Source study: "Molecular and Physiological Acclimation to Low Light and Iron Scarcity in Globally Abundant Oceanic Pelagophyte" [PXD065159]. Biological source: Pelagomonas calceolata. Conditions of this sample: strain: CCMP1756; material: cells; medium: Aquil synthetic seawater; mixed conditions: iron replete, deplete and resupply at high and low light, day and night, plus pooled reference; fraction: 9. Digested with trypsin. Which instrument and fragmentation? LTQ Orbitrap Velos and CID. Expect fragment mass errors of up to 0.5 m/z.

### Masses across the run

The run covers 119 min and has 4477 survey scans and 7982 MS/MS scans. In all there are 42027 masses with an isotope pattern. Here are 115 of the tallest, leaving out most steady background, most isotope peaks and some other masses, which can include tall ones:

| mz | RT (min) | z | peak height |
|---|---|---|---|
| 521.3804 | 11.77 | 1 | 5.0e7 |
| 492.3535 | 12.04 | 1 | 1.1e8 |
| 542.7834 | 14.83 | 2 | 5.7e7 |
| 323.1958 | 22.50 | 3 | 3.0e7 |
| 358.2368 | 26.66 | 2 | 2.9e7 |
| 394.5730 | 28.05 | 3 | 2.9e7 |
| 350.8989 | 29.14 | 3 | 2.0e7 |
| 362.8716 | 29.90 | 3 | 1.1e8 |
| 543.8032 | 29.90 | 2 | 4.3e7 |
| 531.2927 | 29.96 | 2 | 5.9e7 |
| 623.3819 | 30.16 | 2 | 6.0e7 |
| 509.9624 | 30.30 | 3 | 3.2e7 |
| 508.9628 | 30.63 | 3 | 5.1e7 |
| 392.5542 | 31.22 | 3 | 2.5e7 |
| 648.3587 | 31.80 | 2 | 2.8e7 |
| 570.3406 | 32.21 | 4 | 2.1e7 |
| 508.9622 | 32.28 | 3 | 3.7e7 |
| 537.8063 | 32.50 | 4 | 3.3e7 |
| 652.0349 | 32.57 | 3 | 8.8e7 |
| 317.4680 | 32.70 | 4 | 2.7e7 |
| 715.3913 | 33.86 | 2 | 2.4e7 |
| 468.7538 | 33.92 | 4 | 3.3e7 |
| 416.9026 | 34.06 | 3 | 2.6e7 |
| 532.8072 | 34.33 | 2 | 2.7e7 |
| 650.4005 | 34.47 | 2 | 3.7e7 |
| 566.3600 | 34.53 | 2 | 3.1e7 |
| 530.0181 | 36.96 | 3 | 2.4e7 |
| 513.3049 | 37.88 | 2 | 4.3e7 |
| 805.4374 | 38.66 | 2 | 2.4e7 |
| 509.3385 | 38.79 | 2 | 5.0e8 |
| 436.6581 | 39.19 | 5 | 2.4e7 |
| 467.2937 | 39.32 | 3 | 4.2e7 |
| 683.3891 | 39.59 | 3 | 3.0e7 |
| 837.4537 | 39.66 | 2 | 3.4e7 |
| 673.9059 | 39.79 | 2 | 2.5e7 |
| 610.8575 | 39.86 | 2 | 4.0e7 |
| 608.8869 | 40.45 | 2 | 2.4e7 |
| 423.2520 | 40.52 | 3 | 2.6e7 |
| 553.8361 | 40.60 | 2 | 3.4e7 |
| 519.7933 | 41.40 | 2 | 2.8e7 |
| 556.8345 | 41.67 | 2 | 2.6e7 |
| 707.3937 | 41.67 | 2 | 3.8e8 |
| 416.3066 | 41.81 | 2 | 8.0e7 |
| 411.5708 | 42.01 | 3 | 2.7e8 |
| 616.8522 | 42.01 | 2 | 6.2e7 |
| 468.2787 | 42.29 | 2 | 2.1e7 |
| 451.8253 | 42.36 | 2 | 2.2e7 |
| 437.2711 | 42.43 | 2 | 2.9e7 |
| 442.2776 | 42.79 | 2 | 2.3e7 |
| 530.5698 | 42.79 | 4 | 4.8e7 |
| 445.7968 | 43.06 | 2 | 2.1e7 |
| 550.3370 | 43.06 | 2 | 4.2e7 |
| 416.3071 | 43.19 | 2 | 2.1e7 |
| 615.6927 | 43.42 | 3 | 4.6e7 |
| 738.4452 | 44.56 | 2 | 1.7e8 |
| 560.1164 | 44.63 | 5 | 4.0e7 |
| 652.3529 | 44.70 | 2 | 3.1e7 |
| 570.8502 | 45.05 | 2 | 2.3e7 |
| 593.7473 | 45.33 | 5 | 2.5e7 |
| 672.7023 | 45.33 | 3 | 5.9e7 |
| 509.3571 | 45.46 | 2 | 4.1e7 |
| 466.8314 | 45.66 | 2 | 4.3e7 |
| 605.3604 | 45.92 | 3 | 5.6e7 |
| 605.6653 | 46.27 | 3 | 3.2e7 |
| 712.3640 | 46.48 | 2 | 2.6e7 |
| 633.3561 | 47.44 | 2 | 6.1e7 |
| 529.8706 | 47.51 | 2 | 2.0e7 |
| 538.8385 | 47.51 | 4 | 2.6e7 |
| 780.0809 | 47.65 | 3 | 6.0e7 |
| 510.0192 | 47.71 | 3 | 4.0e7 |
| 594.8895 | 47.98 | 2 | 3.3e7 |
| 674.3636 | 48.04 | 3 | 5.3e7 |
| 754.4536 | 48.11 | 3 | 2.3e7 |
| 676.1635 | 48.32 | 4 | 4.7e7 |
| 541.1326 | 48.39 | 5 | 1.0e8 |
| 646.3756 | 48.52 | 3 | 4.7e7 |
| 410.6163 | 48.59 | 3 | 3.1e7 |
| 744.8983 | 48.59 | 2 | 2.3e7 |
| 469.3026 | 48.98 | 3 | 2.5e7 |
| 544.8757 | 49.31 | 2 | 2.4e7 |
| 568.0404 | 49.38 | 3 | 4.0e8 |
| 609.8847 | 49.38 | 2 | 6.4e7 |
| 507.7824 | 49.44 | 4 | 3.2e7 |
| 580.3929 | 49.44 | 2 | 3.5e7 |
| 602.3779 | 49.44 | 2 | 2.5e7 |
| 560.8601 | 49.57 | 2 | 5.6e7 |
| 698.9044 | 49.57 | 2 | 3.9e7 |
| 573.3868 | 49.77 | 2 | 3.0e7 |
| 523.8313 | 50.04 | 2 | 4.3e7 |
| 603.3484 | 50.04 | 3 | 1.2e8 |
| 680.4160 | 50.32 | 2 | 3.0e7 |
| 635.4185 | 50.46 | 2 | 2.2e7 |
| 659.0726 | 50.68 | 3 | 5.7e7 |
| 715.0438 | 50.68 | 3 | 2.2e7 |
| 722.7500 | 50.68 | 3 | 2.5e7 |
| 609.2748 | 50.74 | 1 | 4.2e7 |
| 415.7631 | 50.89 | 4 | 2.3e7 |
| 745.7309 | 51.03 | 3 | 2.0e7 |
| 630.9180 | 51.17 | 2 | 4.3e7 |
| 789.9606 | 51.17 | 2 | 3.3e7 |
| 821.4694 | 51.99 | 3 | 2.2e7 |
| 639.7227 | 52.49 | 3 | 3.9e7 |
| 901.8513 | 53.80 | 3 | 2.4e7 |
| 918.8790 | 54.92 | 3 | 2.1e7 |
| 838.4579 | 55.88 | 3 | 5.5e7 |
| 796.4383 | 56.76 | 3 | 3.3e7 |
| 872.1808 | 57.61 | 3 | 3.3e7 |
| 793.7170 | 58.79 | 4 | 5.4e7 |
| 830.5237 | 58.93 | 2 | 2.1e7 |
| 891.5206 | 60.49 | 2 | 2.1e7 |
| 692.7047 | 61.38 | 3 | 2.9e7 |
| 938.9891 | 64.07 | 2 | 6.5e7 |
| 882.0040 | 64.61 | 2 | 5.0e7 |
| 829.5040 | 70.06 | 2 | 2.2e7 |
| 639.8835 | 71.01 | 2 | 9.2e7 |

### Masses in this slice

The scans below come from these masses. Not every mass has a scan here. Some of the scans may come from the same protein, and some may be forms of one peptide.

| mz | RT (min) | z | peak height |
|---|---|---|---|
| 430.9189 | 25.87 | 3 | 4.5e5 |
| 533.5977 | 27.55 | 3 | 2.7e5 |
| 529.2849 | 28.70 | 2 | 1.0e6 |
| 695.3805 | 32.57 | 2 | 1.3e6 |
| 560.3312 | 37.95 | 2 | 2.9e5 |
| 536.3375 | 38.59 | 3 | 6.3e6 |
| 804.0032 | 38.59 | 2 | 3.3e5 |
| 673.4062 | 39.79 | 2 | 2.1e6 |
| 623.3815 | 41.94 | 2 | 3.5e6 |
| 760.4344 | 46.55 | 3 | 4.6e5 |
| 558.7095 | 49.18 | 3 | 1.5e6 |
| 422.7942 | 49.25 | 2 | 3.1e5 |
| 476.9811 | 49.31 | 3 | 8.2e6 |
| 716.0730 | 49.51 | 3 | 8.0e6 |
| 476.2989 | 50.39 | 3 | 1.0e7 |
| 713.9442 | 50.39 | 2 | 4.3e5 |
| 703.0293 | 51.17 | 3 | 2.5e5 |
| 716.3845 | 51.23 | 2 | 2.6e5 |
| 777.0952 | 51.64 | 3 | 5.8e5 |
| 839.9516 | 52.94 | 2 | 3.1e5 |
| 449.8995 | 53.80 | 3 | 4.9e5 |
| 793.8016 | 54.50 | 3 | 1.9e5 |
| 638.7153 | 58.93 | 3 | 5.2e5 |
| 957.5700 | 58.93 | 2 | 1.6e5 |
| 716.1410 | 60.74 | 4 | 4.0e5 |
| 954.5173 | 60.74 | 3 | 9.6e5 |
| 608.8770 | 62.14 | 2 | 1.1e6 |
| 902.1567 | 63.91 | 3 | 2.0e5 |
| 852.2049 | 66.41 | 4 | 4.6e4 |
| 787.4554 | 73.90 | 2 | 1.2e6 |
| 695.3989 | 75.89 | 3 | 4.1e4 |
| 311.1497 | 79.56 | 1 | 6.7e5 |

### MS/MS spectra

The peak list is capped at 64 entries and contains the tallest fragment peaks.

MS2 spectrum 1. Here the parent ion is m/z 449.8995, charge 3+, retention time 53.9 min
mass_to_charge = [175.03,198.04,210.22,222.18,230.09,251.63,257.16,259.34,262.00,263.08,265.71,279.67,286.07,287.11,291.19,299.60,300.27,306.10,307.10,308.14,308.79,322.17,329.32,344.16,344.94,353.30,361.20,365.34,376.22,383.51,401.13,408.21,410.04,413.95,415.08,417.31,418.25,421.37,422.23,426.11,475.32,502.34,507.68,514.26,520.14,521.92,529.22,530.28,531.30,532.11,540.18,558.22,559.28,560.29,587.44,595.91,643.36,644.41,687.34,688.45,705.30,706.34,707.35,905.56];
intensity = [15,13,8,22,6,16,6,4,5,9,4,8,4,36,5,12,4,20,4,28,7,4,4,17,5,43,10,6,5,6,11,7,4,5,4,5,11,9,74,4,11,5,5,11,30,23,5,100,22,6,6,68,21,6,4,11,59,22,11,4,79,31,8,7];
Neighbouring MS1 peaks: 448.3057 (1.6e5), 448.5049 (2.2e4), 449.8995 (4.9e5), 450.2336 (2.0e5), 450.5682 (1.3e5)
Fragment annotation:
y1 175.03
y3^2 222.18
y4^2 279.67
y2 306.10
b1 344.16
y5^2 353.30
y6-NH3^2 or y6-H2O^2 401.13
a2 502.34
b6^2 521.92
b2 530.28
b2 isotope 531.30
y4-H2O 540.18
y4 558.22
y4 isotope 559.28
b7^2 587.44
b3 643.36
b3 isotope 644.41
y5 705.30
y5 isotope 706.34
b5 905.56
Candidate sequences:
1) [TMT6plex]-NWLFDHMR, probability 99%
Protein: histidine--tRNA ligase (PECAL_1P04300, A0A8J2S4E3)

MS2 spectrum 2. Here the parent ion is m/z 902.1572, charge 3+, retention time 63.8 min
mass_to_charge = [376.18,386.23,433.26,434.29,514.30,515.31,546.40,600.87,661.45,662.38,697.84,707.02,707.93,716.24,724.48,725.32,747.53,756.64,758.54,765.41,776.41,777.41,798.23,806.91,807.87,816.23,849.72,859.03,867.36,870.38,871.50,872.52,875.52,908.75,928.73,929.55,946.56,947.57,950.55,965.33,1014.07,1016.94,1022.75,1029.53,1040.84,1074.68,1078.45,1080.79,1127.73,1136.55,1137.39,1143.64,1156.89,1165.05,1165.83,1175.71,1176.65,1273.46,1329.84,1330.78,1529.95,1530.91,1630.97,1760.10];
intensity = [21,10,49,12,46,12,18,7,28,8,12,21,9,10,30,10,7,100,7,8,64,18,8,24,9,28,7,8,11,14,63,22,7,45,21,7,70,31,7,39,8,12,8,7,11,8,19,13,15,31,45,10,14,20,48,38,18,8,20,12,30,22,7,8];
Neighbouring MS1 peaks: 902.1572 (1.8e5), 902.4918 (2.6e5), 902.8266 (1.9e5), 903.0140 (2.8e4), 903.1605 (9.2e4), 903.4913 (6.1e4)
Fragment annotation:
y1 376.18
b2 386.23
y2 433.26
y2 isotope 434.29
b3 514.30
b3 isotope 515.31
y3 546.40
b10^2 600.87
y4 661.45
y4 isotope 662.38
b12-H2O^2 707.02
b12^2 716.24
b5 724.48
b5 isotope 725.32
b13-H2O^2 756.64
y5-H2O 758.54
b13^2 765.41
y5 776.41
y5 isotope 777.41
b14-H2O^2 806.91
b14^2 816.23
b6 871.50
b16^2 908.75
y7 946.56
y7 isotope 947.57
b17^2 965.33
b18^2 1022.75
b8 1029.53
y8 1074.68
b20-H2O^2 1127.73
b20^2 1136.55
b9 1143.64
b21^2 1165.05
y9 1175.71
y9 isotope 1176.65
b11 1329.84
b11 isotope 1330.78
b13 1529.95
b13 isotope 1530.91
b14 1630.97
Candidate sequences:
1) [TMT6plex]-GVQPLFGTNGETVTQGIDDLGK[TMT6plex], probability 99%
Protein: Fructose-bisphosphate aldolase (PECAL_1P30670, A0A8J2S7Y7)

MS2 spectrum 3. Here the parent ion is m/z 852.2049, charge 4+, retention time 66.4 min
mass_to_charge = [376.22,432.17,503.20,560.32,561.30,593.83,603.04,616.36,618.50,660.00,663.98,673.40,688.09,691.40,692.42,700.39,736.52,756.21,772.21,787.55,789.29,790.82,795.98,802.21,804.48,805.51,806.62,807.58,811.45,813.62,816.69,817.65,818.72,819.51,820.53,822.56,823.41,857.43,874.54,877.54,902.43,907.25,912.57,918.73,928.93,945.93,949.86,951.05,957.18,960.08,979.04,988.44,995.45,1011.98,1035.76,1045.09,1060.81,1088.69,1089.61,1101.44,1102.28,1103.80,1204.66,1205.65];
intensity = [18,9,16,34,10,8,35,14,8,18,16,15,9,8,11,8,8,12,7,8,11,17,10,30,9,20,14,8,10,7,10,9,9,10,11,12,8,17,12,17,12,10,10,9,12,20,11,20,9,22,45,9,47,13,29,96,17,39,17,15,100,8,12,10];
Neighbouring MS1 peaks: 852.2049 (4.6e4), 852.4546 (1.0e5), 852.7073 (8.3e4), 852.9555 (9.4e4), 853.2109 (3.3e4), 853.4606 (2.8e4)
Fragment annotation:
y4 503.20
y5 560.32
y5 isotope 561.30
y11^2 603.04
y12^2 660.00
y6 673.40
b8^2 688.09
b4 692.42
y13-H2O^2 700.39
b5-H2O 787.55
b10^2 or y15^2 802.21
b5 805.51
y7 820.53
a6 874.54
y8 877.54
b14^2 995.45
b15-H2O^2 1035.76
y11 1204.66
y11 isotope 1205.65
Candidate sequences:
1) [TMT6plex]-IYDAIPK[TMT6plex]DDLSLDAVNPETGFLGQAER, probability 99%
Protein: Uncharacterized protein (PCAL00307_LOCUS18541, A0A7S4A482)

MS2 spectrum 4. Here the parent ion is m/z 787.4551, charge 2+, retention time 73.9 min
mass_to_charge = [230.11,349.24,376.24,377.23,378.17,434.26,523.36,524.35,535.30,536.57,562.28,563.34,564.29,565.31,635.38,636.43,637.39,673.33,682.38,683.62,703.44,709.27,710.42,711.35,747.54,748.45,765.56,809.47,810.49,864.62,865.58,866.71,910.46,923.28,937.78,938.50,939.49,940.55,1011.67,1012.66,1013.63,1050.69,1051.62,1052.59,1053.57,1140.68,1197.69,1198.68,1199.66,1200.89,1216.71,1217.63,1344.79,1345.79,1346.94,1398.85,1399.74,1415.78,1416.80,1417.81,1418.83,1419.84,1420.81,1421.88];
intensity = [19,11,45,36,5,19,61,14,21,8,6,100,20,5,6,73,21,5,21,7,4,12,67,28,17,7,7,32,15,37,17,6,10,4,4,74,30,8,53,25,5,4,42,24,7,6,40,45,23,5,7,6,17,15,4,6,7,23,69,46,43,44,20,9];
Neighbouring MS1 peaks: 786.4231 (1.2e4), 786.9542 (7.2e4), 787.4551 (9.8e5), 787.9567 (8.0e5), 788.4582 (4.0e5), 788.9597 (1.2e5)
Fragment annotation:
a1 349.24
y1 376.24
b2 434.26
y2 523.36
y2 isotope 524.35
a3 535.30
b3 563.34
b3 isotope 564.29
y3 636.43
y3 isotope 637.39
a4 682.38
b4 710.42
b4 isotope 711.35
y4-H2O 747.54
y4 765.56
b5 809.47
b5 isotope 810.49
y5 864.62
y5 isotope 865.58
b6 938.50
b6 isotope 939.49
y6 1011.67
y6 isotope 1012.66
b7 1051.62
b7 isotope 1052.59
y7 1140.68
y8 1197.69
b8 1198.68
b8 isotope 1199.66
Candidate sequences:
1) [TMT6plex]-FGEFVELFK[TMT6plex], probability 99%
Protein: Sugar phosphate transporter domain-containing protein (PECAL_2P09210, A0A8J2SAQ8)

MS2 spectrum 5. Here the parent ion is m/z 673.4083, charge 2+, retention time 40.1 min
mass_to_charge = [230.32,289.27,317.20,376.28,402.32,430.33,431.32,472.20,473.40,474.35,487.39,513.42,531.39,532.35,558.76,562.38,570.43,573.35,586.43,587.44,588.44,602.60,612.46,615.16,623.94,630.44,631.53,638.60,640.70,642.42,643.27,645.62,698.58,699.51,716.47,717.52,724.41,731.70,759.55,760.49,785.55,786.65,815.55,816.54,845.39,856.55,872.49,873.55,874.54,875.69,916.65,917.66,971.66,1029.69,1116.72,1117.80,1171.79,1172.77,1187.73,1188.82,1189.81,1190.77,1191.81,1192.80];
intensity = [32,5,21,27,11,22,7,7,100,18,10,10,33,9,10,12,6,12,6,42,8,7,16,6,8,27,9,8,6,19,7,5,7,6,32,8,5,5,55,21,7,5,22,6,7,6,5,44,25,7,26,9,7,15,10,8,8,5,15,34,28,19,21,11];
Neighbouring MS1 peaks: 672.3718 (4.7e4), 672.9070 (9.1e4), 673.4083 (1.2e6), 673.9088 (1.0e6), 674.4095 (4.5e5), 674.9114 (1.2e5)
Fragment annotation:
a1 289.27
b1 317.20
y1 376.28
a2 402.32
b2 430.33
b2 isotope 431.32
y2 473.40
y2 isotope 474.35
b3-H2O 513.42
b3 531.39
b3 isotope 532.35
y3-NH3 570.43
y3 587.44
y3 isotope 588.44
b4-H2O 612.46
b4 630.44
b4 isotope 631.53
y4-H2O 698.58
y4 716.47
y4 isotope 717.52
b5 759.55
b5 isotope 760.49
y5 815.55
y5 isotope 816.54
b6-NH3 856.55
b6 873.55
b6 isotope 874.54
y6 916.65
y6 isotope 917.66
y7 1029.69
Candidate sequences:
1) [TMT6plex]-SLTVENPK[TMT6plex], probability 99%
Protein: histidine--tRNA ligase (PECAL_1P04300, A0A8J2S4E3)

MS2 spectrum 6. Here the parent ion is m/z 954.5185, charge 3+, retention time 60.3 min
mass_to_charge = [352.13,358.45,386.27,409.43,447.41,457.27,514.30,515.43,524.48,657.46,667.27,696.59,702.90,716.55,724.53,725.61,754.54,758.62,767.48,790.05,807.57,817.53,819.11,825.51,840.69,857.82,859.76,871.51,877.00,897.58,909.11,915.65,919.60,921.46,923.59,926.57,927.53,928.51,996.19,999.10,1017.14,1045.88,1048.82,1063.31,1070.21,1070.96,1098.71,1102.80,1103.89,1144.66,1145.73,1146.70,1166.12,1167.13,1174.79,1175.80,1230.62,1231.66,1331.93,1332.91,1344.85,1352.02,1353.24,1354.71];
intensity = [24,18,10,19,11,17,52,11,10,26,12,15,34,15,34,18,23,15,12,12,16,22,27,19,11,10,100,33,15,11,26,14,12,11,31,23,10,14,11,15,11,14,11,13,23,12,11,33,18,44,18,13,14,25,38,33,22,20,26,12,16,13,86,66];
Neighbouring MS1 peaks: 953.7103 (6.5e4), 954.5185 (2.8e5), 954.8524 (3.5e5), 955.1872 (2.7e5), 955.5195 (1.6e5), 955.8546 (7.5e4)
Against scan 2, this peptide measures about 157.08 Da heavier. Recurring here: scan 2's b2, b3, b5, b6 and b16^2.
Fragment annotation:
b2 386.27
y5^2 409.43
b3 514.30
b3 isotope 515.43
b5 724.53
b5 isotope 725.61
b14-H2O^2 807.57
y5 817.53
y14^2 859.76
b6 871.51
b16^2 909.11
b7 928.51
y17^2 996.19
y8 1102.80
y8 isotope 1103.89
b9 1144.66
b9 isotope 1145.73
y20^2 1174.79
y9 1230.62
y9 isotope 1231.66
y10 1331.93
y10 isotope 1332.91
Candidate sequences:
1) [TMT6plex]-GVQPLFGTN[Deamidated]GETVTQGIDDLGK[TMT6plex]R, probability 98%
Protein: Fructose-bisphosphate aldolase (PECAL_1P30670, A0A8J2S7Y7)

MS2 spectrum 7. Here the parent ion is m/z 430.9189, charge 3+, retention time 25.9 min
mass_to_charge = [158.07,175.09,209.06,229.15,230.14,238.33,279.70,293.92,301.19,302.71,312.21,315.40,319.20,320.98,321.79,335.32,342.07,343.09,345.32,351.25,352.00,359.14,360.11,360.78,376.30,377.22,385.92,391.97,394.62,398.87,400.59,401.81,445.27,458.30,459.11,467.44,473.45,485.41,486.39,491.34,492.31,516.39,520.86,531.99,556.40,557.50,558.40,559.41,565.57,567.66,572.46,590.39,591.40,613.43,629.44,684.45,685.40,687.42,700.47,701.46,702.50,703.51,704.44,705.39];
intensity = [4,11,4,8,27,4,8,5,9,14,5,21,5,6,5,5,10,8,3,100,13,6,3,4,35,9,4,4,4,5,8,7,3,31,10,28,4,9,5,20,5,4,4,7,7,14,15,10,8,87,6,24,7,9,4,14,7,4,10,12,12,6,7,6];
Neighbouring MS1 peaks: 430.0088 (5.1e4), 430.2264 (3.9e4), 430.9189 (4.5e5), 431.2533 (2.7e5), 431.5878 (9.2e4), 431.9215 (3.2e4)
Fragment annotation:
b2^2 229.15
b1 301.19
b4^2 351.25
y1 376.30
y1 isotope 377.22
b6^2 458.30
y2 491.34
y2 isotope 492.31
a3 558.40
y3 590.39
y3 isotope 591.40
b4 701.46
Candidate sequences:
1) [TMT6plex]-AREDVDK[TMT6plex], probability 90%
Protein: PX domain-containing protein (PECAL_2P02510, A0A8J2WT43)

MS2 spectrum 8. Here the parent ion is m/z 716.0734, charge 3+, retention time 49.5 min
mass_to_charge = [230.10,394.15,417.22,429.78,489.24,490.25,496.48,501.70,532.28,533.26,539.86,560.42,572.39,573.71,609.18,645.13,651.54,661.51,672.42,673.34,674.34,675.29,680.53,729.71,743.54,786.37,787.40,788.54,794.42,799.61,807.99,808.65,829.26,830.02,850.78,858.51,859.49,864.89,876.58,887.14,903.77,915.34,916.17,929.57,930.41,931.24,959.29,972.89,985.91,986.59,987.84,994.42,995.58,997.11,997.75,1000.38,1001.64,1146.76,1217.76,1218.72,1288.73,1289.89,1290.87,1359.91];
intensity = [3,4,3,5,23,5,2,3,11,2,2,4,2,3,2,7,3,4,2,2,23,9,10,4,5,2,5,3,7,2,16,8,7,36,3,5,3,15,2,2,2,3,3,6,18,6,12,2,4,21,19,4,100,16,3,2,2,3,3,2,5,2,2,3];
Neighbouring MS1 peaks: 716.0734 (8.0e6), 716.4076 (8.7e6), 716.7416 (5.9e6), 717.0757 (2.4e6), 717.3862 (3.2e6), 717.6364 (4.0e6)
Fragment annotation:
b3 489.24
b3 isotope 490.25
y4 532.28
y4 isotope 533.26
b4 560.42
y5 661.51
b5 674.34
b5 isotope 675.29
y10^2 680.53
b11^2 743.54
b6 787.40
b6 isotope 788.54
b12^2 807.99
b7 858.51
b7 isotope 859.49
b13^2 864.89
y14^2 887.14
b8 929.57
y15^2 or b14^2 930.41
b15^2 986.59
y6-NH3 1001.64
y7 1146.76
y8 1217.76
y8 isotope 1218.72
y9 1288.73
y9 isotope 1289.89
y10 1359.91
Candidate sequences:
1) [TMT6plex]-GSDANIAAAQK[TMT6plex]ELMIR, probability 99%
Protein: Fructose-bisphosphate aldolase (PECAL_1P30670, A0A8J2S7Y7)

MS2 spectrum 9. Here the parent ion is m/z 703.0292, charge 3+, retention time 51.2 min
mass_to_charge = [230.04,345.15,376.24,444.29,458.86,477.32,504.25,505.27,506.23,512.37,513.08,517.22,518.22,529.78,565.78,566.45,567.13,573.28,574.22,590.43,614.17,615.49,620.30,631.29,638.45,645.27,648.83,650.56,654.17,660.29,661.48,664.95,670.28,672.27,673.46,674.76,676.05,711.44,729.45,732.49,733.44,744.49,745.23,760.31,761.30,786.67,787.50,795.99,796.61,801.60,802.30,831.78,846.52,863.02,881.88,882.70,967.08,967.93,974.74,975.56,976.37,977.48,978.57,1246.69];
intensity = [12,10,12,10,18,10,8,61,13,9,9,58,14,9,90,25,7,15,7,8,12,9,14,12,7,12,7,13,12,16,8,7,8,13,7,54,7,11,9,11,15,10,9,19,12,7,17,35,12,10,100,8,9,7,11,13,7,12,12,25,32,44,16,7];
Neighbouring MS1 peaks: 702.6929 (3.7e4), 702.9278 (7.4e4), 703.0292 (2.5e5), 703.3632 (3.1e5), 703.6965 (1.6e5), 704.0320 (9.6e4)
Fragment annotation:
b1 345.15
b6^2 458.86
y2 505.27
y2 isotope 506.23
b3 517.22
b3 isotope 518.22
b8^2 565.78
y3 620.30
b9^2 631.29
b4 645.27
b13^3 654.17
y9^2 674.76
y4 733.44
b11^2 744.49
b5 760.31
y11^2 795.99
b12^2 802.30
y5 846.52
y13^2 881.88
y6 977.48
y6 isotope 978.57
Candidate sequences:
1) [TMT6plex]-DGDQDRVDMLLDK[TMT6plex]E, probability 99%
Protein: histone deacetylase (PECAL_1P32920, A0A8J2SBW9)

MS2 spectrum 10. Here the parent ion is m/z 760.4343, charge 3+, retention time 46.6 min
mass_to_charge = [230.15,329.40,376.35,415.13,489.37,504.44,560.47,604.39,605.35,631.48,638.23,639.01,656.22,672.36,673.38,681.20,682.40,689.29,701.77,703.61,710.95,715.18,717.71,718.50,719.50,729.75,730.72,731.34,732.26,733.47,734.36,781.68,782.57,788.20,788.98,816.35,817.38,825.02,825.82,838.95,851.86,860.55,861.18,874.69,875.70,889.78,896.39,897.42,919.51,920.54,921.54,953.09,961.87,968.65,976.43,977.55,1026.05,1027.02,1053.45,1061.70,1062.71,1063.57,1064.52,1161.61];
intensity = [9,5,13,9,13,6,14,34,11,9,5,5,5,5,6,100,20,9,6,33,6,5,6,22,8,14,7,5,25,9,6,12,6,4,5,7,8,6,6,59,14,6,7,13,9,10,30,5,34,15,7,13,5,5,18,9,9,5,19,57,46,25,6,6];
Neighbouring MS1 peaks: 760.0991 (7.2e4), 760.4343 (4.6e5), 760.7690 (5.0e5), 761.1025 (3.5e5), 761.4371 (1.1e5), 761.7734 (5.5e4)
Fragment annotation:
b1 329.40
y1 376.35
b2 or y2 489.37
y3 560.47
b3 604.39
b3 isotope 605.35
y4 631.48
y9^2 681.20
b8^2 703.61
y5 718.50
y5 isotope 719.50
y10-H2O^2 729.75
b9^2 732.26
b10^2 781.68
y11^2 788.98
b11^2 825.02
y12^2 838.95
b12^2 860.55
y7 874.69
y7 isotope 875.70
y13^2 or b13^2 896.39
b6 919.51
b6 isotope 920.54
y14^2 976.43
Candidate sequences:
1) [TMT6plex]-VC[Carbamidomethyl]DVTDK[TMT6plex]EGVSAAIK[TMT6plex], probability 99%
Protein: Ketoreductase domain-containing protein (PCAL00307_LOCUS21119, A0A7S4A722)

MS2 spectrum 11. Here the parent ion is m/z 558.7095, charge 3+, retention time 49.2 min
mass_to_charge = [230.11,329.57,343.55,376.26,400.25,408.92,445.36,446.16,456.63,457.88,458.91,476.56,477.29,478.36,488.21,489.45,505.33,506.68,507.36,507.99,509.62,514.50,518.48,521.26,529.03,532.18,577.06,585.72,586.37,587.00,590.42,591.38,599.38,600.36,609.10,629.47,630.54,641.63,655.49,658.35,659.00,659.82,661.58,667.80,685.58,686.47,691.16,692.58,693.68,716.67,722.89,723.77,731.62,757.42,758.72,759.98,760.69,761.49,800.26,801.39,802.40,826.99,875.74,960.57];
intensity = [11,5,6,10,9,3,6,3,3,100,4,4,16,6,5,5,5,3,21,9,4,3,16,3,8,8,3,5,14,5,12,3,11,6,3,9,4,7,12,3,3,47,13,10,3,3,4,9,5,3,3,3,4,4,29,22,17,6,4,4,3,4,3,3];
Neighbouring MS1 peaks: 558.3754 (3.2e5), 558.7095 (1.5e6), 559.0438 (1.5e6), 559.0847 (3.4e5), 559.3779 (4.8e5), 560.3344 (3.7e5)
Fragment annotation:
y1 376.26
b3^2 400.25
b4^2 457.88
y2 477.29
y2 isotope 478.36
b5^2 507.36
y3 590.42
y3 isotope 591.38
b7^2 599.38
y4 661.58
Candidate sequences:
1) [TMT6plex]-K[TMT6plex]VLDVAITK[TMT6plex], probability 99%
Protein: histidine--tRNA ligase (PECAL_1P04300, A0A8J2S4E3)

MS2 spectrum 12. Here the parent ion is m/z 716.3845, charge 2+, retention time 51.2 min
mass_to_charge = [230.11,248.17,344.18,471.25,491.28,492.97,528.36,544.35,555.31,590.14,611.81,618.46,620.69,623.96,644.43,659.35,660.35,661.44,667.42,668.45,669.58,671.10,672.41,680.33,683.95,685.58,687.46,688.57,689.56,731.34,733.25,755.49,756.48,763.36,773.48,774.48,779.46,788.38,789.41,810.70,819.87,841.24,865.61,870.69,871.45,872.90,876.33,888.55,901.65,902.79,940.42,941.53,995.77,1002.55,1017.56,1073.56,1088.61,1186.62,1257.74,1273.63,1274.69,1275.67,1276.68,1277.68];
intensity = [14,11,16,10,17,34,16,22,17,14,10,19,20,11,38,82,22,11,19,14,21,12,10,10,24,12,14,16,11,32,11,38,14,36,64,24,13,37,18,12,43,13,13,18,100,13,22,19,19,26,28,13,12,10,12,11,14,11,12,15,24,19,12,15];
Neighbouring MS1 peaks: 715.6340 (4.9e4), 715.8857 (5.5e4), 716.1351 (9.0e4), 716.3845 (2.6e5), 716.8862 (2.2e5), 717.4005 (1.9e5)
Fragment annotation:
b1 344.18
b3 544.35
y6 644.43
b4 659.35
b4 isotope 660.35
y7 773.48
y7 isotope 774.48
b5 788.38
b5 isotope 789.41
y8-NH3 871.45
y8 888.55
b7 1002.55
y9 1017.56
b8 1073.56
y10 1088.61
b9 1186.62
b10 1257.74
Candidate sequences:
1) [TMT6plex]-NAEDELTALAR, probability 99%
Protein: Anaphase-promoting complex subunit 7 (PCAL00307_LOCUS20582, A0A7S4A689)

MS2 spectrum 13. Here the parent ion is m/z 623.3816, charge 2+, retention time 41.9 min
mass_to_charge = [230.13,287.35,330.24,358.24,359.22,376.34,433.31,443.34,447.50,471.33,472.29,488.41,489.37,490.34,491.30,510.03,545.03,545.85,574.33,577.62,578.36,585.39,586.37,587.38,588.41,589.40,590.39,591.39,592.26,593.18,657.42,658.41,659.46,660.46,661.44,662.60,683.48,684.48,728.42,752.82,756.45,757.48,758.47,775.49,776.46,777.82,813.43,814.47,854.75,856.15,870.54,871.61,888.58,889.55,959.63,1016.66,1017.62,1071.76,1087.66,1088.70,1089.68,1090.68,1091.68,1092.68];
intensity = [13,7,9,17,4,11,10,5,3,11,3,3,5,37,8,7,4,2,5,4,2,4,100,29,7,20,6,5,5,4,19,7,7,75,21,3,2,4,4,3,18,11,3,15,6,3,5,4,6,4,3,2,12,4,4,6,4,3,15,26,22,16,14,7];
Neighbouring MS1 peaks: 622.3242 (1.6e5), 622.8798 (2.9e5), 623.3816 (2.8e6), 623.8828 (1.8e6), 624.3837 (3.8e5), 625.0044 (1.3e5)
Fragment annotation:
b1 287.35
a2 330.24
b2 358.24
y1 376.34
y2 433.31
a3 443.34
b3 471.33
y3 490.34
y3 isotope 491.30
b4 586.37
b4 isotope 587.38
y4 589.40
y4 isotope 590.39
b5 657.42
b5 isotope 658.41
y5 660.46
y5 isotope 661.44
b6 756.45
y6 775.49
y6 isotope 776.46
b7 813.43
y7 888.58
y7 isotope 889.55
y8 959.63
Candidate sequences:
1) [TMT6plex]-GALDAVGGK[TMT6plex], probability 99%
Protein: Sugar phosphate transporter domain-containing protein (PECAL_2P09210, A0A8J2SAQ8)

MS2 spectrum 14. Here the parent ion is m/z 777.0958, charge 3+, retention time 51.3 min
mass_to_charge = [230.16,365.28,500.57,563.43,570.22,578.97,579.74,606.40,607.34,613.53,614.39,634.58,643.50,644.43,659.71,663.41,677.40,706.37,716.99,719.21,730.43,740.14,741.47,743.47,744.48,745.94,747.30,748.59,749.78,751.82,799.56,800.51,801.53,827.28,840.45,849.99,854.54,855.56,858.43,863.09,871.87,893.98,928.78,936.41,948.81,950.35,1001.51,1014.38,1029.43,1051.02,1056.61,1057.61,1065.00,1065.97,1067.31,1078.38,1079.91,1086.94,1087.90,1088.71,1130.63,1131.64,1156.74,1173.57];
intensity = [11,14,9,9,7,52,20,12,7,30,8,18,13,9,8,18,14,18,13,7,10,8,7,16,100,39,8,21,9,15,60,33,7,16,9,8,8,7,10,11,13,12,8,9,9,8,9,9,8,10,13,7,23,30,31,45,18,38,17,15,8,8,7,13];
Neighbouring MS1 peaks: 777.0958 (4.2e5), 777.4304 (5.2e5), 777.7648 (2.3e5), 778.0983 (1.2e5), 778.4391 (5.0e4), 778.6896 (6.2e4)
Fragment annotation: no assignments
Candidate sequences: not identified

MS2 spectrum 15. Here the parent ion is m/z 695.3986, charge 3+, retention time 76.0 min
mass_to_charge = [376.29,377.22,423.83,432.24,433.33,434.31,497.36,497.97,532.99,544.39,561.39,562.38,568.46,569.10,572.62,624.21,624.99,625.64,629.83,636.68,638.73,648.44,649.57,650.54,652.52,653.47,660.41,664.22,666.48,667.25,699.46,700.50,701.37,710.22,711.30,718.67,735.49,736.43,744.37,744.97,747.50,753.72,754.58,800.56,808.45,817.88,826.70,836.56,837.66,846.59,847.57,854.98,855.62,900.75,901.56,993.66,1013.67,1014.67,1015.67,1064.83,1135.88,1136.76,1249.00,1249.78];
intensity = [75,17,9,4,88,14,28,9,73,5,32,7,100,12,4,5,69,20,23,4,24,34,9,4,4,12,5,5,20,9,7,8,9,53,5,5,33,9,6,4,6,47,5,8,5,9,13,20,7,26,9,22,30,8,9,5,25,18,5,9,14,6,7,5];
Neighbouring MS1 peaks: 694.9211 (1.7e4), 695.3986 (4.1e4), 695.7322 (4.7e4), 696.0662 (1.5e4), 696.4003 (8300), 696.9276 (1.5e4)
Fragment annotation:
y1 376.29
y1 isotope 377.22
b6^2 423.83
y2 433.33
y2 isotope 434.31
b7^2 497.36
b8^2 532.99
y3-NH3 544.39
y3 561.39
y3 isotope 562.38
b9^2 568.46
b10^2 624.99
y4 648.44
y4 isotope 649.57
y11-H2O^2 660.41
b11-H2O^2 666.48
b12-H2O^2 710.22
y5 735.49
y5 isotope 736.43
b5 747.50
b13-H2O^2 753.72
b14^2 826.70
y6 836.56
y6 isotope 837.66
b6 846.59
b6 isotope 847.57
b15^2 854.98
b7 993.66
Candidate sequences:
1) [TMT6plex]-EFLGAVFAALTSSQGK[TMT6plex], probability 99%
Protein: Guanylyl cyclase (PECAL_5P01740, A0A8J2X242)

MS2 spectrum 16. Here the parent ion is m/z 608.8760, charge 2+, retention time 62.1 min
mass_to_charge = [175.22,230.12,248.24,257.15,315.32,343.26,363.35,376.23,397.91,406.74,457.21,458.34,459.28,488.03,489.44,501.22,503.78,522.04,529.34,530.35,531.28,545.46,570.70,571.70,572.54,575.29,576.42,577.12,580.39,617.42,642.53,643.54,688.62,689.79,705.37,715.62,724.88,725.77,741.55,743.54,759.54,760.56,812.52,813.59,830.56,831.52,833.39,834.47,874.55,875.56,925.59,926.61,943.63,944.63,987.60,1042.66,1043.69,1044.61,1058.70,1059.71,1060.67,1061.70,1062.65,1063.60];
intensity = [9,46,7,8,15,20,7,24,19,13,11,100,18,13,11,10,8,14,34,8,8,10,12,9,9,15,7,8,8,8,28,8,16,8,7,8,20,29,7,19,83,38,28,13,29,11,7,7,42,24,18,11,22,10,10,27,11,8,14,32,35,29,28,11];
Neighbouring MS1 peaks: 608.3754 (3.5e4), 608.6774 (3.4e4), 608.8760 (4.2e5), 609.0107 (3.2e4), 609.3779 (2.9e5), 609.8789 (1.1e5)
Fragment annotation:
y1 175.22
y2-NH3 257.15
a1 315.32
b1 343.26
b2 458.34
b2 isotope 459.28
b3 529.34
b3 isotope 530.35
y5 575.29
y5 isotope 576.42
b4 642.53
b4 isotope 643.54
y6 688.62
y6 isotope 689.79
y7-H2O 741.55
b5 743.54
y7 759.54
y7 isotope 760.56
b6-H2O 812.52
b6-H2O isotope 813.59
b6 830.56
b6 isotope 831.52
y8 874.55
y8 isotope 875.56
b7-H2O 925.59
b7-H2O isotope 926.61
b7 943.63
b7 isotope 944.63
b8 1042.66
b8 isotope 1043.69
Candidate sequences:
1) [TMT6plex]-IDALTSLVR, probability 99%
Protein: Uncharacterized protein (PCAL00307_LOCUS13368, A0A7S4E8R7)

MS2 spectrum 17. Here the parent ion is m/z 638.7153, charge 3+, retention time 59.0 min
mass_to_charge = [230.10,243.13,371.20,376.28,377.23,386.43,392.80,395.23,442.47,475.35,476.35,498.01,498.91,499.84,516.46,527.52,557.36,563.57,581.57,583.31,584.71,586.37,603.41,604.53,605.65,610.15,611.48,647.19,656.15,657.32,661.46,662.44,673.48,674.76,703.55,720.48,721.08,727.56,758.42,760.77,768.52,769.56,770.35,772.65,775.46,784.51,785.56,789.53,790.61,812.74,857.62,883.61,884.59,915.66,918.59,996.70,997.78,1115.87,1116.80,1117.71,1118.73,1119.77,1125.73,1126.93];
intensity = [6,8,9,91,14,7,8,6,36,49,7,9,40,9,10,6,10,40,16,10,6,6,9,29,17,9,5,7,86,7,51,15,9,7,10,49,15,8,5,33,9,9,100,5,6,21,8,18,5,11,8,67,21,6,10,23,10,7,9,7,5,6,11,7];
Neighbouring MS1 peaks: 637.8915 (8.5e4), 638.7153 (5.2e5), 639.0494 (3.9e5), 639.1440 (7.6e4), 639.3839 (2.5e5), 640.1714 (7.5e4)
Fragment annotation:
y1 376.28
y1 isotope 377.23
a2 386.43
b6^2 392.80
y5^2 395.23
b7^2 442.47
y2 475.35
y2 isotope 476.35
b8^2 498.91
y7^2 516.46
b3 527.52
b9^2 563.57
y3 604.53
b11^2 656.15
y4 661.46
y4 isotope 662.44
b12^2 720.48
b5 727.56
b13^2 770.35
b6 784.51
b6 isotope 785.56
y5 789.53
y5 isotope 790.61
b7 883.61
b7 isotope 884.59
y6 918.59
b8 996.70
b8 isotope 997.78
b9 1125.73
b9 isotope 1126.93
Candidate sequences:
1) [TMT6plex]-ALLEAGVLEQGEVK[TMT6plex], probability 99%
Protein: Ca3427-like PBP 2 domain-containing protein (PECAL_5P28210, A0A8J2X6M6)

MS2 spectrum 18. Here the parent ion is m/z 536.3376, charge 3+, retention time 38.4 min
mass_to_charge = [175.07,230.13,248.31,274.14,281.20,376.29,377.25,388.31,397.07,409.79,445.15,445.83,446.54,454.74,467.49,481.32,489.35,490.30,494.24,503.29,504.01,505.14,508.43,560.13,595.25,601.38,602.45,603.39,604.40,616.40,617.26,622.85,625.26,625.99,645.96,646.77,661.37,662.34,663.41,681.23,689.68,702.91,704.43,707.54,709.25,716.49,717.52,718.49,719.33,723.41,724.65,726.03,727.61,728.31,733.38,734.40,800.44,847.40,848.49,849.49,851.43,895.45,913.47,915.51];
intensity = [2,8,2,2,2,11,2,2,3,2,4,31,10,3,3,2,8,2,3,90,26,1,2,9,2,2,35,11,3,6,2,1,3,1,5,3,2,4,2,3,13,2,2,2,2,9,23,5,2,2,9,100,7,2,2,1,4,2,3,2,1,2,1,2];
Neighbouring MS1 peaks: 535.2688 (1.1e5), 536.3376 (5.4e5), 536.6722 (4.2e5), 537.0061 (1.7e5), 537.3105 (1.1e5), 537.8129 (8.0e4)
Fragment annotation:
y1 376.29
y1 isotope 377.25
b3^2 388.31
b4^2 445.83
y2 489.35
y2 isotope 490.30
b5^2 503.29
b6^2 560.13
y3 602.45
y3 isotope 603.39
b7^2 616.40
y7^2 645.96
y4 717.52
y4 isotope 718.49
Candidate sequences:
1) [TMT6plex]-STK[TMT6plex]DDIIK[TMT6plex], probability 99%
Protein: Sugar phosphate transporter domain-containing protein (PECAL_2P09210, A0A8J2SAQ8)

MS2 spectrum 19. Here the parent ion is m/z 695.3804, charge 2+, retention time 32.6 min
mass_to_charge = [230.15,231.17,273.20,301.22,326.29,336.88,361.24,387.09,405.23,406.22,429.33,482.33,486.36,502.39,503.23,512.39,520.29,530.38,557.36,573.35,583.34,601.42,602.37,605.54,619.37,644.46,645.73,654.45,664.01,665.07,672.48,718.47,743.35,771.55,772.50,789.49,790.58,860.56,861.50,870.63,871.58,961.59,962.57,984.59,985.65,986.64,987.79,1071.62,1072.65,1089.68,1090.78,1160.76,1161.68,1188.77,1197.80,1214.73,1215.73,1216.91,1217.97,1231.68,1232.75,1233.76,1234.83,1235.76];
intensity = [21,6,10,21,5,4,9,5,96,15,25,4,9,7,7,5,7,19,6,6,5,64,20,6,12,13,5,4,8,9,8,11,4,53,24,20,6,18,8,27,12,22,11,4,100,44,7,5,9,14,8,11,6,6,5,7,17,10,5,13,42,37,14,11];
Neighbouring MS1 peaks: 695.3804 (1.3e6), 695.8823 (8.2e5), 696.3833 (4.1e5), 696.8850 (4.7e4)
Fragment annotation:
a1 273.20
b1 301.22
y3 405.23
y3 isotope 406.22
b2 429.33
b3-H2O 512.39
y4 520.29
b3 530.38
a4 573.35
b4-H2O 583.34
b4 601.42
y5 619.37
a5 644.46
b5-H2O 654.45
b5 672.48
y6 718.47
b6 771.55
y7 789.49
y7 isotope 790.58
y8 860.56
y8 isotope 861.50
b7 870.63
b7 isotope 871.58
y9 961.59
y9 isotope 962.57
b8 985.65
b8 isotope 986.64
y10-H2O 1071.62
y10-NH3 1072.65
y10 1089.68
y10 isotope 1090.78
b10-H2O 1197.80
b10 1215.73
b10 isotope 1216.91
Candidate sequences:
1) [TMT6plex]-AQTAAVVDTER, probability 99%
Protein: NAD(P)-binding domain-containing protein (PCAL00307_LOCUS1849, A0A7S3ZKS7)

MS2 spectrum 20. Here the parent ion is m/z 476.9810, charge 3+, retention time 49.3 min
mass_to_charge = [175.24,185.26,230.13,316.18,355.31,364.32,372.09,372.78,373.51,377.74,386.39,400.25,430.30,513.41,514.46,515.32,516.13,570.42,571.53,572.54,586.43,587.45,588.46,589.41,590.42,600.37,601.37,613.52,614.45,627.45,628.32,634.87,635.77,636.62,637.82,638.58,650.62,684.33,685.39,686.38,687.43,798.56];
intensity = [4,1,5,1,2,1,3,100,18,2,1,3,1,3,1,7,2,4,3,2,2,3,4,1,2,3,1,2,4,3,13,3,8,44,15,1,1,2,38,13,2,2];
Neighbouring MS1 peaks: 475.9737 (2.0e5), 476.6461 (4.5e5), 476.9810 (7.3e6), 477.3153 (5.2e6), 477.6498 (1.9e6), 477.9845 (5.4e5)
Fragment annotation:
y1 175.24
y4^2 372.78
b2 400.25
b3 513.41
b4 570.42
y3-H2O 613.52
y3-NH3 614.45
b8^2 628.32
b5 685.39
b5 isotope 686.38
b6 798.56
Candidate sequences:
1) [TMT6plex]-GLIGDIVK[TMT6plex]R, probability 99%
Protein: nucleoside-diphosphate kinase (PCAL00307_LOCUS1091, A0A7S3ZK71)

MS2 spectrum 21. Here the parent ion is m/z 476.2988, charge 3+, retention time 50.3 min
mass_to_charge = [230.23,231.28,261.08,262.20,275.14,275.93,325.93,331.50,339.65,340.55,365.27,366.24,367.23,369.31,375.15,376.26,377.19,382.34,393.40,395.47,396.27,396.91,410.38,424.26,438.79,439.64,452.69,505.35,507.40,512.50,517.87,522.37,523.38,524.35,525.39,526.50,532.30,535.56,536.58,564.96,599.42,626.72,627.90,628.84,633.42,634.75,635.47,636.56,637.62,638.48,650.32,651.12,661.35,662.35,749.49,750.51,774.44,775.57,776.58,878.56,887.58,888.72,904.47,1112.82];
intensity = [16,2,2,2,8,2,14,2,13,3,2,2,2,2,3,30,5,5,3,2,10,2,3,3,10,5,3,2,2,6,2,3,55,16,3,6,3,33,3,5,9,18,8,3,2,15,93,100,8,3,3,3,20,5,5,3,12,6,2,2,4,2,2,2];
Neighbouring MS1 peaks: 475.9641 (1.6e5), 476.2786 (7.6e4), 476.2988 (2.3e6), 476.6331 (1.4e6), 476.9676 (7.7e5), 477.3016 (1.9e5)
Fragment annotation:
y2^2 262.20
b2^2 275.14
b3^2 or y6-H2O^3 339.65
a1 365.27
y1 376.26
y1 isotope 377.19
b1 393.40
b4^2 396.27
b5^2 452.69
y2 523.38
y2 isotope 524.35
b6^2 526.50
b2-NH3 532.30
y3 636.56
y3 isotope 637.62
a3 650.32
b3-NH3 661.35
b3-NH3 isotope 662.35
y4 749.49
y4 isotope 750.51
b4-NH3 774.44
b4-NH3 isotope 775.57
y5 878.56
b5 904.47
Candidate sequences:
1) [TMT6plex]-YRELLFK[TMT6plex], probability 99%
Protein: Fructose-bisphosphate aldolase (PECAL_1P30670, A0A8J2S7Y7)

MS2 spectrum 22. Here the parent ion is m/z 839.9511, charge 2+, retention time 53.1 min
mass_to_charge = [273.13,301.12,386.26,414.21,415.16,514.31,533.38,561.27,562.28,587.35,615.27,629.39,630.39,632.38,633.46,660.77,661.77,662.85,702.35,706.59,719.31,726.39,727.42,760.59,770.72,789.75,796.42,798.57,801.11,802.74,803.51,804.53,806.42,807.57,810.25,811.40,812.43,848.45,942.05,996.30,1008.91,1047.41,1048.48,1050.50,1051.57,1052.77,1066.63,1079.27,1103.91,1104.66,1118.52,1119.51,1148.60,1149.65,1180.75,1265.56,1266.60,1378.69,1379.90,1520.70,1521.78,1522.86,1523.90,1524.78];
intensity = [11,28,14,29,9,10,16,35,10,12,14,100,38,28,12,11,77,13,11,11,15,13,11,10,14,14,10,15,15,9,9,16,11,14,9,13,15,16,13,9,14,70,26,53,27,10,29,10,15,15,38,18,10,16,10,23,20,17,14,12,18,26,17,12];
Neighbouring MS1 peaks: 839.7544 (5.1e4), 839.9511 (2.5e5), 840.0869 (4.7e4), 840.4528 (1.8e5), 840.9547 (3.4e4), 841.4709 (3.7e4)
Fragment annotation:
a1 273.13
b1 301.12
a2 386.26
b2 414.21
b2 isotope 415.16
a3 533.38
b3 561.27
b3 isotope 562.28
y6 629.39
y6 isotope 630.39
b4 632.38
b5 719.31
y7-H2O 726.39
b6 848.45
y10 1047.41
y10 isotope 1048.48
b8 1050.50
b8 isotope 1051.57
y11 1118.52
y11 isotope 1119.51
y12 1265.56
y12 isotope 1266.60
y13 1378.69
Candidate sequences:
1) [TMT6plex]-ALFASESDAQAALR, probability 99%
Protein: ETFB lysine methyltransferase (PECAL_3P04820, A0A8J2X1N0)

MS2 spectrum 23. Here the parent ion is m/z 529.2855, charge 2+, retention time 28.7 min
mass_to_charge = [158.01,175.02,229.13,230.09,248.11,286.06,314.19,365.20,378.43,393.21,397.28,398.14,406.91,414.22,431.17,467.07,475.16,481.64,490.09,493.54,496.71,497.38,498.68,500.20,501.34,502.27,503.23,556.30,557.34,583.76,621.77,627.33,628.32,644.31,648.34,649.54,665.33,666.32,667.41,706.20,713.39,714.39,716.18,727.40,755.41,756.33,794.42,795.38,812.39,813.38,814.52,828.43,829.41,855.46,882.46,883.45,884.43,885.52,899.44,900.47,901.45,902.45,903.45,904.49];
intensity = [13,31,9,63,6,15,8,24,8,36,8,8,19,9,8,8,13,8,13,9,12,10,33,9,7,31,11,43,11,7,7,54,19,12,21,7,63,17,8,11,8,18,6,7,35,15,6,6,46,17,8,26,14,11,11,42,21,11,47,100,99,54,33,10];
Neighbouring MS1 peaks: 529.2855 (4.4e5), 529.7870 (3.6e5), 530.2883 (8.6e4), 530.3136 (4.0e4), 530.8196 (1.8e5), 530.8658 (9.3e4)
Fragment annotation:
y1 175.02
y2-NH3 229.13
a1 365.20
b1 393.21
y4-NH3 414.22
y4 431.17
y5 502.27
y5 isotope 503.23
b2 556.30
b2 isotope 557.34
b3 627.33
b3 isotope 628.32
y6-NH3 648.34
y6 665.33
y6 isotope 666.32
a4 727.40
b4 755.41
b4 isotope 756.33
b5-H2O 794.42
b5 812.39
b5 isotope 813.38
a6 855.46
b6 883.45
b6 isotope 884.43
Candidate sequences:
1) [TMT6plex]-YYAQGAR, probability 99%
Protein: Fructose-bisphosphate aldolase (PECAL_1P30670, A0A8J2S7Y7)

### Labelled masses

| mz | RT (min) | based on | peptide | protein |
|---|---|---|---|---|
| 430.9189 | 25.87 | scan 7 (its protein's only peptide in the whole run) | [TMT6plex]-AREDVDK[TMT6plex] | PX domain-containing protein (A0A8J2WT43) (rests on one peptide) |
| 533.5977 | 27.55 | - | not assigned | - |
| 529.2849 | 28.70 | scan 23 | [TMT6plex]-YYAQGAR | Fructose-bisphosphate aldolase (A0A8J2S7Y7) |
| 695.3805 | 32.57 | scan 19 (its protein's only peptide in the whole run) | [TMT6plex]-AQTAAVVDTER | NAD(P)-binding domain-containing protein (A0A7S3ZKS7) (rests on one peptide) |
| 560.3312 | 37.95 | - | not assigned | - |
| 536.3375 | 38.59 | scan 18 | [TMT6plex]-STK[TMT6plex]DDIIK[TMT6plex] | Sugar phosphate transporter domain-containing protein (A0A8J2SAQ8) |
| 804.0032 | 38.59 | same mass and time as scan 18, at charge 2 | [TMT6plex]-STK[TMT6plex]DDIIK[TMT6plex] | Sugar phosphate transporter domain-containing protein (A0A8J2SAQ8) |
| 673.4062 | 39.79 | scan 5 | [TMT6plex]-SLTVENPK[TMT6plex] | histidine--tRNA ligase (A0A8J2S4E3) |
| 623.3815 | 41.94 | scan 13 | [TMT6plex]-GALDAVGGK[TMT6plex] | Sugar phosphate transporter domain-containing protein (A0A8J2SAQ8) |
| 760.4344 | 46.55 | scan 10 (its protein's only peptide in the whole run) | [TMT6plex]-VC[Carbamidomethyl]DVTDK[TMT6plex]EGVSAAIK[TMT6plex] | Ketoreductase domain-containing protein (A0A7S4A722) (rests on one peptide) |
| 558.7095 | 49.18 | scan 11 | [TMT6plex]-K[TMT6plex]VLDVAITK[TMT6plex] | histidine--tRNA ligase (A0A8J2S4E3) |
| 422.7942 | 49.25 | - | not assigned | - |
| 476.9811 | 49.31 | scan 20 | [TMT6plex]-GLIGDIVK[TMT6plex]R | nucleoside-diphosphate kinase (A0A7S3ZK71) |
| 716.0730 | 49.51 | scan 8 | [TMT6plex]-GSDANIAAAQK[TMT6plex]ELMIR | Fructose-bisphosphate aldolase (A0A8J2S7Y7) |
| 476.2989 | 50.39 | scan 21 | [TMT6plex]-YRELLFK[TMT6plex] | Fructose-bisphosphate aldolase (A0A8J2S7Y7) |
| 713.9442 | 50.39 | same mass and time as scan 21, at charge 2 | [TMT6plex]-YRELLFK[TMT6plex] | Fructose-bisphosphate aldolase (A0A8J2S7Y7) |
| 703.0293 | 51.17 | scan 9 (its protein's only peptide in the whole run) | [TMT6plex]-DGDQDRVDMLLDK[TMT6plex]E | histone deacetylase (A0A8J2SBW9) (rests on one peptide) |
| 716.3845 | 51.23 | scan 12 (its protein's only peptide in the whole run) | [TMT6plex]-NAEDELTALAR | Anaphase-promoting complex subunit 7 (A0A7S4A689) (rests on one peptide) |
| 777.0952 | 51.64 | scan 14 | not assigned | - |
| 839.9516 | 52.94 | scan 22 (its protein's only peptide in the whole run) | [TMT6plex]-ALFASESDAQAALR | ETFB lysine methyltransferase (A0A8J2X1N0) (rests on one peptide) |
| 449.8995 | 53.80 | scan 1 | [TMT6plex]-NWLFDHMR | histidine--tRNA ligase (A0A8J2S4E3) |
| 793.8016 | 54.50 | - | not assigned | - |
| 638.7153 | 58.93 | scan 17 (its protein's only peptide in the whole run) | [TMT6plex]-ALLEAGVLEQGEVK[TMT6plex] | Ca3427-like PBP 2 domain-containing protein (A0A8J2X6M6) (rests on one peptide) |
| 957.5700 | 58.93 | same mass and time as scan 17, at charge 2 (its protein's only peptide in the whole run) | [TMT6plex]-ALLEAGVLEQGEVK[TMT6plex] | Ca3427-like PBP 2 domain-containing protein (A0A8J2X6M6) (rests on one peptide) |
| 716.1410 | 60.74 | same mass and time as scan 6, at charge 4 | [TMT6plex]-GVQPLFGTN[Deamidated]GETVTQGIDDLGK[TMT6plex]R | Fructose-bisphosphate aldolase (A0A8J2S7Y7) |
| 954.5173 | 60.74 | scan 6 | [TMT6plex]-GVQPLFGTN[Deamidated]GETVTQGIDDLGK[TMT6plex]R | Fructose-bisphosphate aldolase (A0A8J2S7Y7) |
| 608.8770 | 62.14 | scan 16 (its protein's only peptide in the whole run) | [TMT6plex]-IDALTSLVR | Uncharacterized protein (A0A7S4E8R7) (rests on one peptide) |
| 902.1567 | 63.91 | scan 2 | [TMT6plex]-GVQPLFGTNGETVTQGIDDLGK[TMT6plex] | Fructose-bisphosphate aldolase (A0A8J2S7Y7) |
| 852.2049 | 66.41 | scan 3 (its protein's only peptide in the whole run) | [TMT6plex]-IYDAIPK[TMT6plex]DDLSLDAVNPETGFLGQAER | Uncharacterized protein (A0A7S4A482) (rests on one peptide) |
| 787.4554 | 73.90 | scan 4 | [TMT6plex]-FGEFVELFK[TMT6plex] | Sugar phosphate transporter domain-containing protein (A0A8J2SAQ8) |
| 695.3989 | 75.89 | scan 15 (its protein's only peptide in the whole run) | [TMT6plex]-EFLGAVFAALTSSQGK[TMT6plex] | Guanylyl cyclase (A0A8J2X242) (rests on one peptide) |
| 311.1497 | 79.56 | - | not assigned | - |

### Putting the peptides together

- Scans 1, 5 and 11: 3 peptides of histidine--tRNA ligase (PECAL_1P04300, A0A8J2S4E3). These scans cover residues 22-29, 112-119 and 262-270 of its 584 residues.
- Scans 2, 6, 8, 21 and 23: 5 peptides of Fructose-bisphosphate aldolase (PECAL_1P30670, A0A8J2S7Y7). These scans cover residues 55-61, 107-129, 133-139 and 313-328 of its 360 residues.
- Scans 4, 13 and 18: 3 peptides of Sugar phosphate transporter domain-containing protein (PECAL_2P09210, A0A8J2SAQ8). These scans cover residues 29-37, 84-91 and 237-245 of its 336 residues.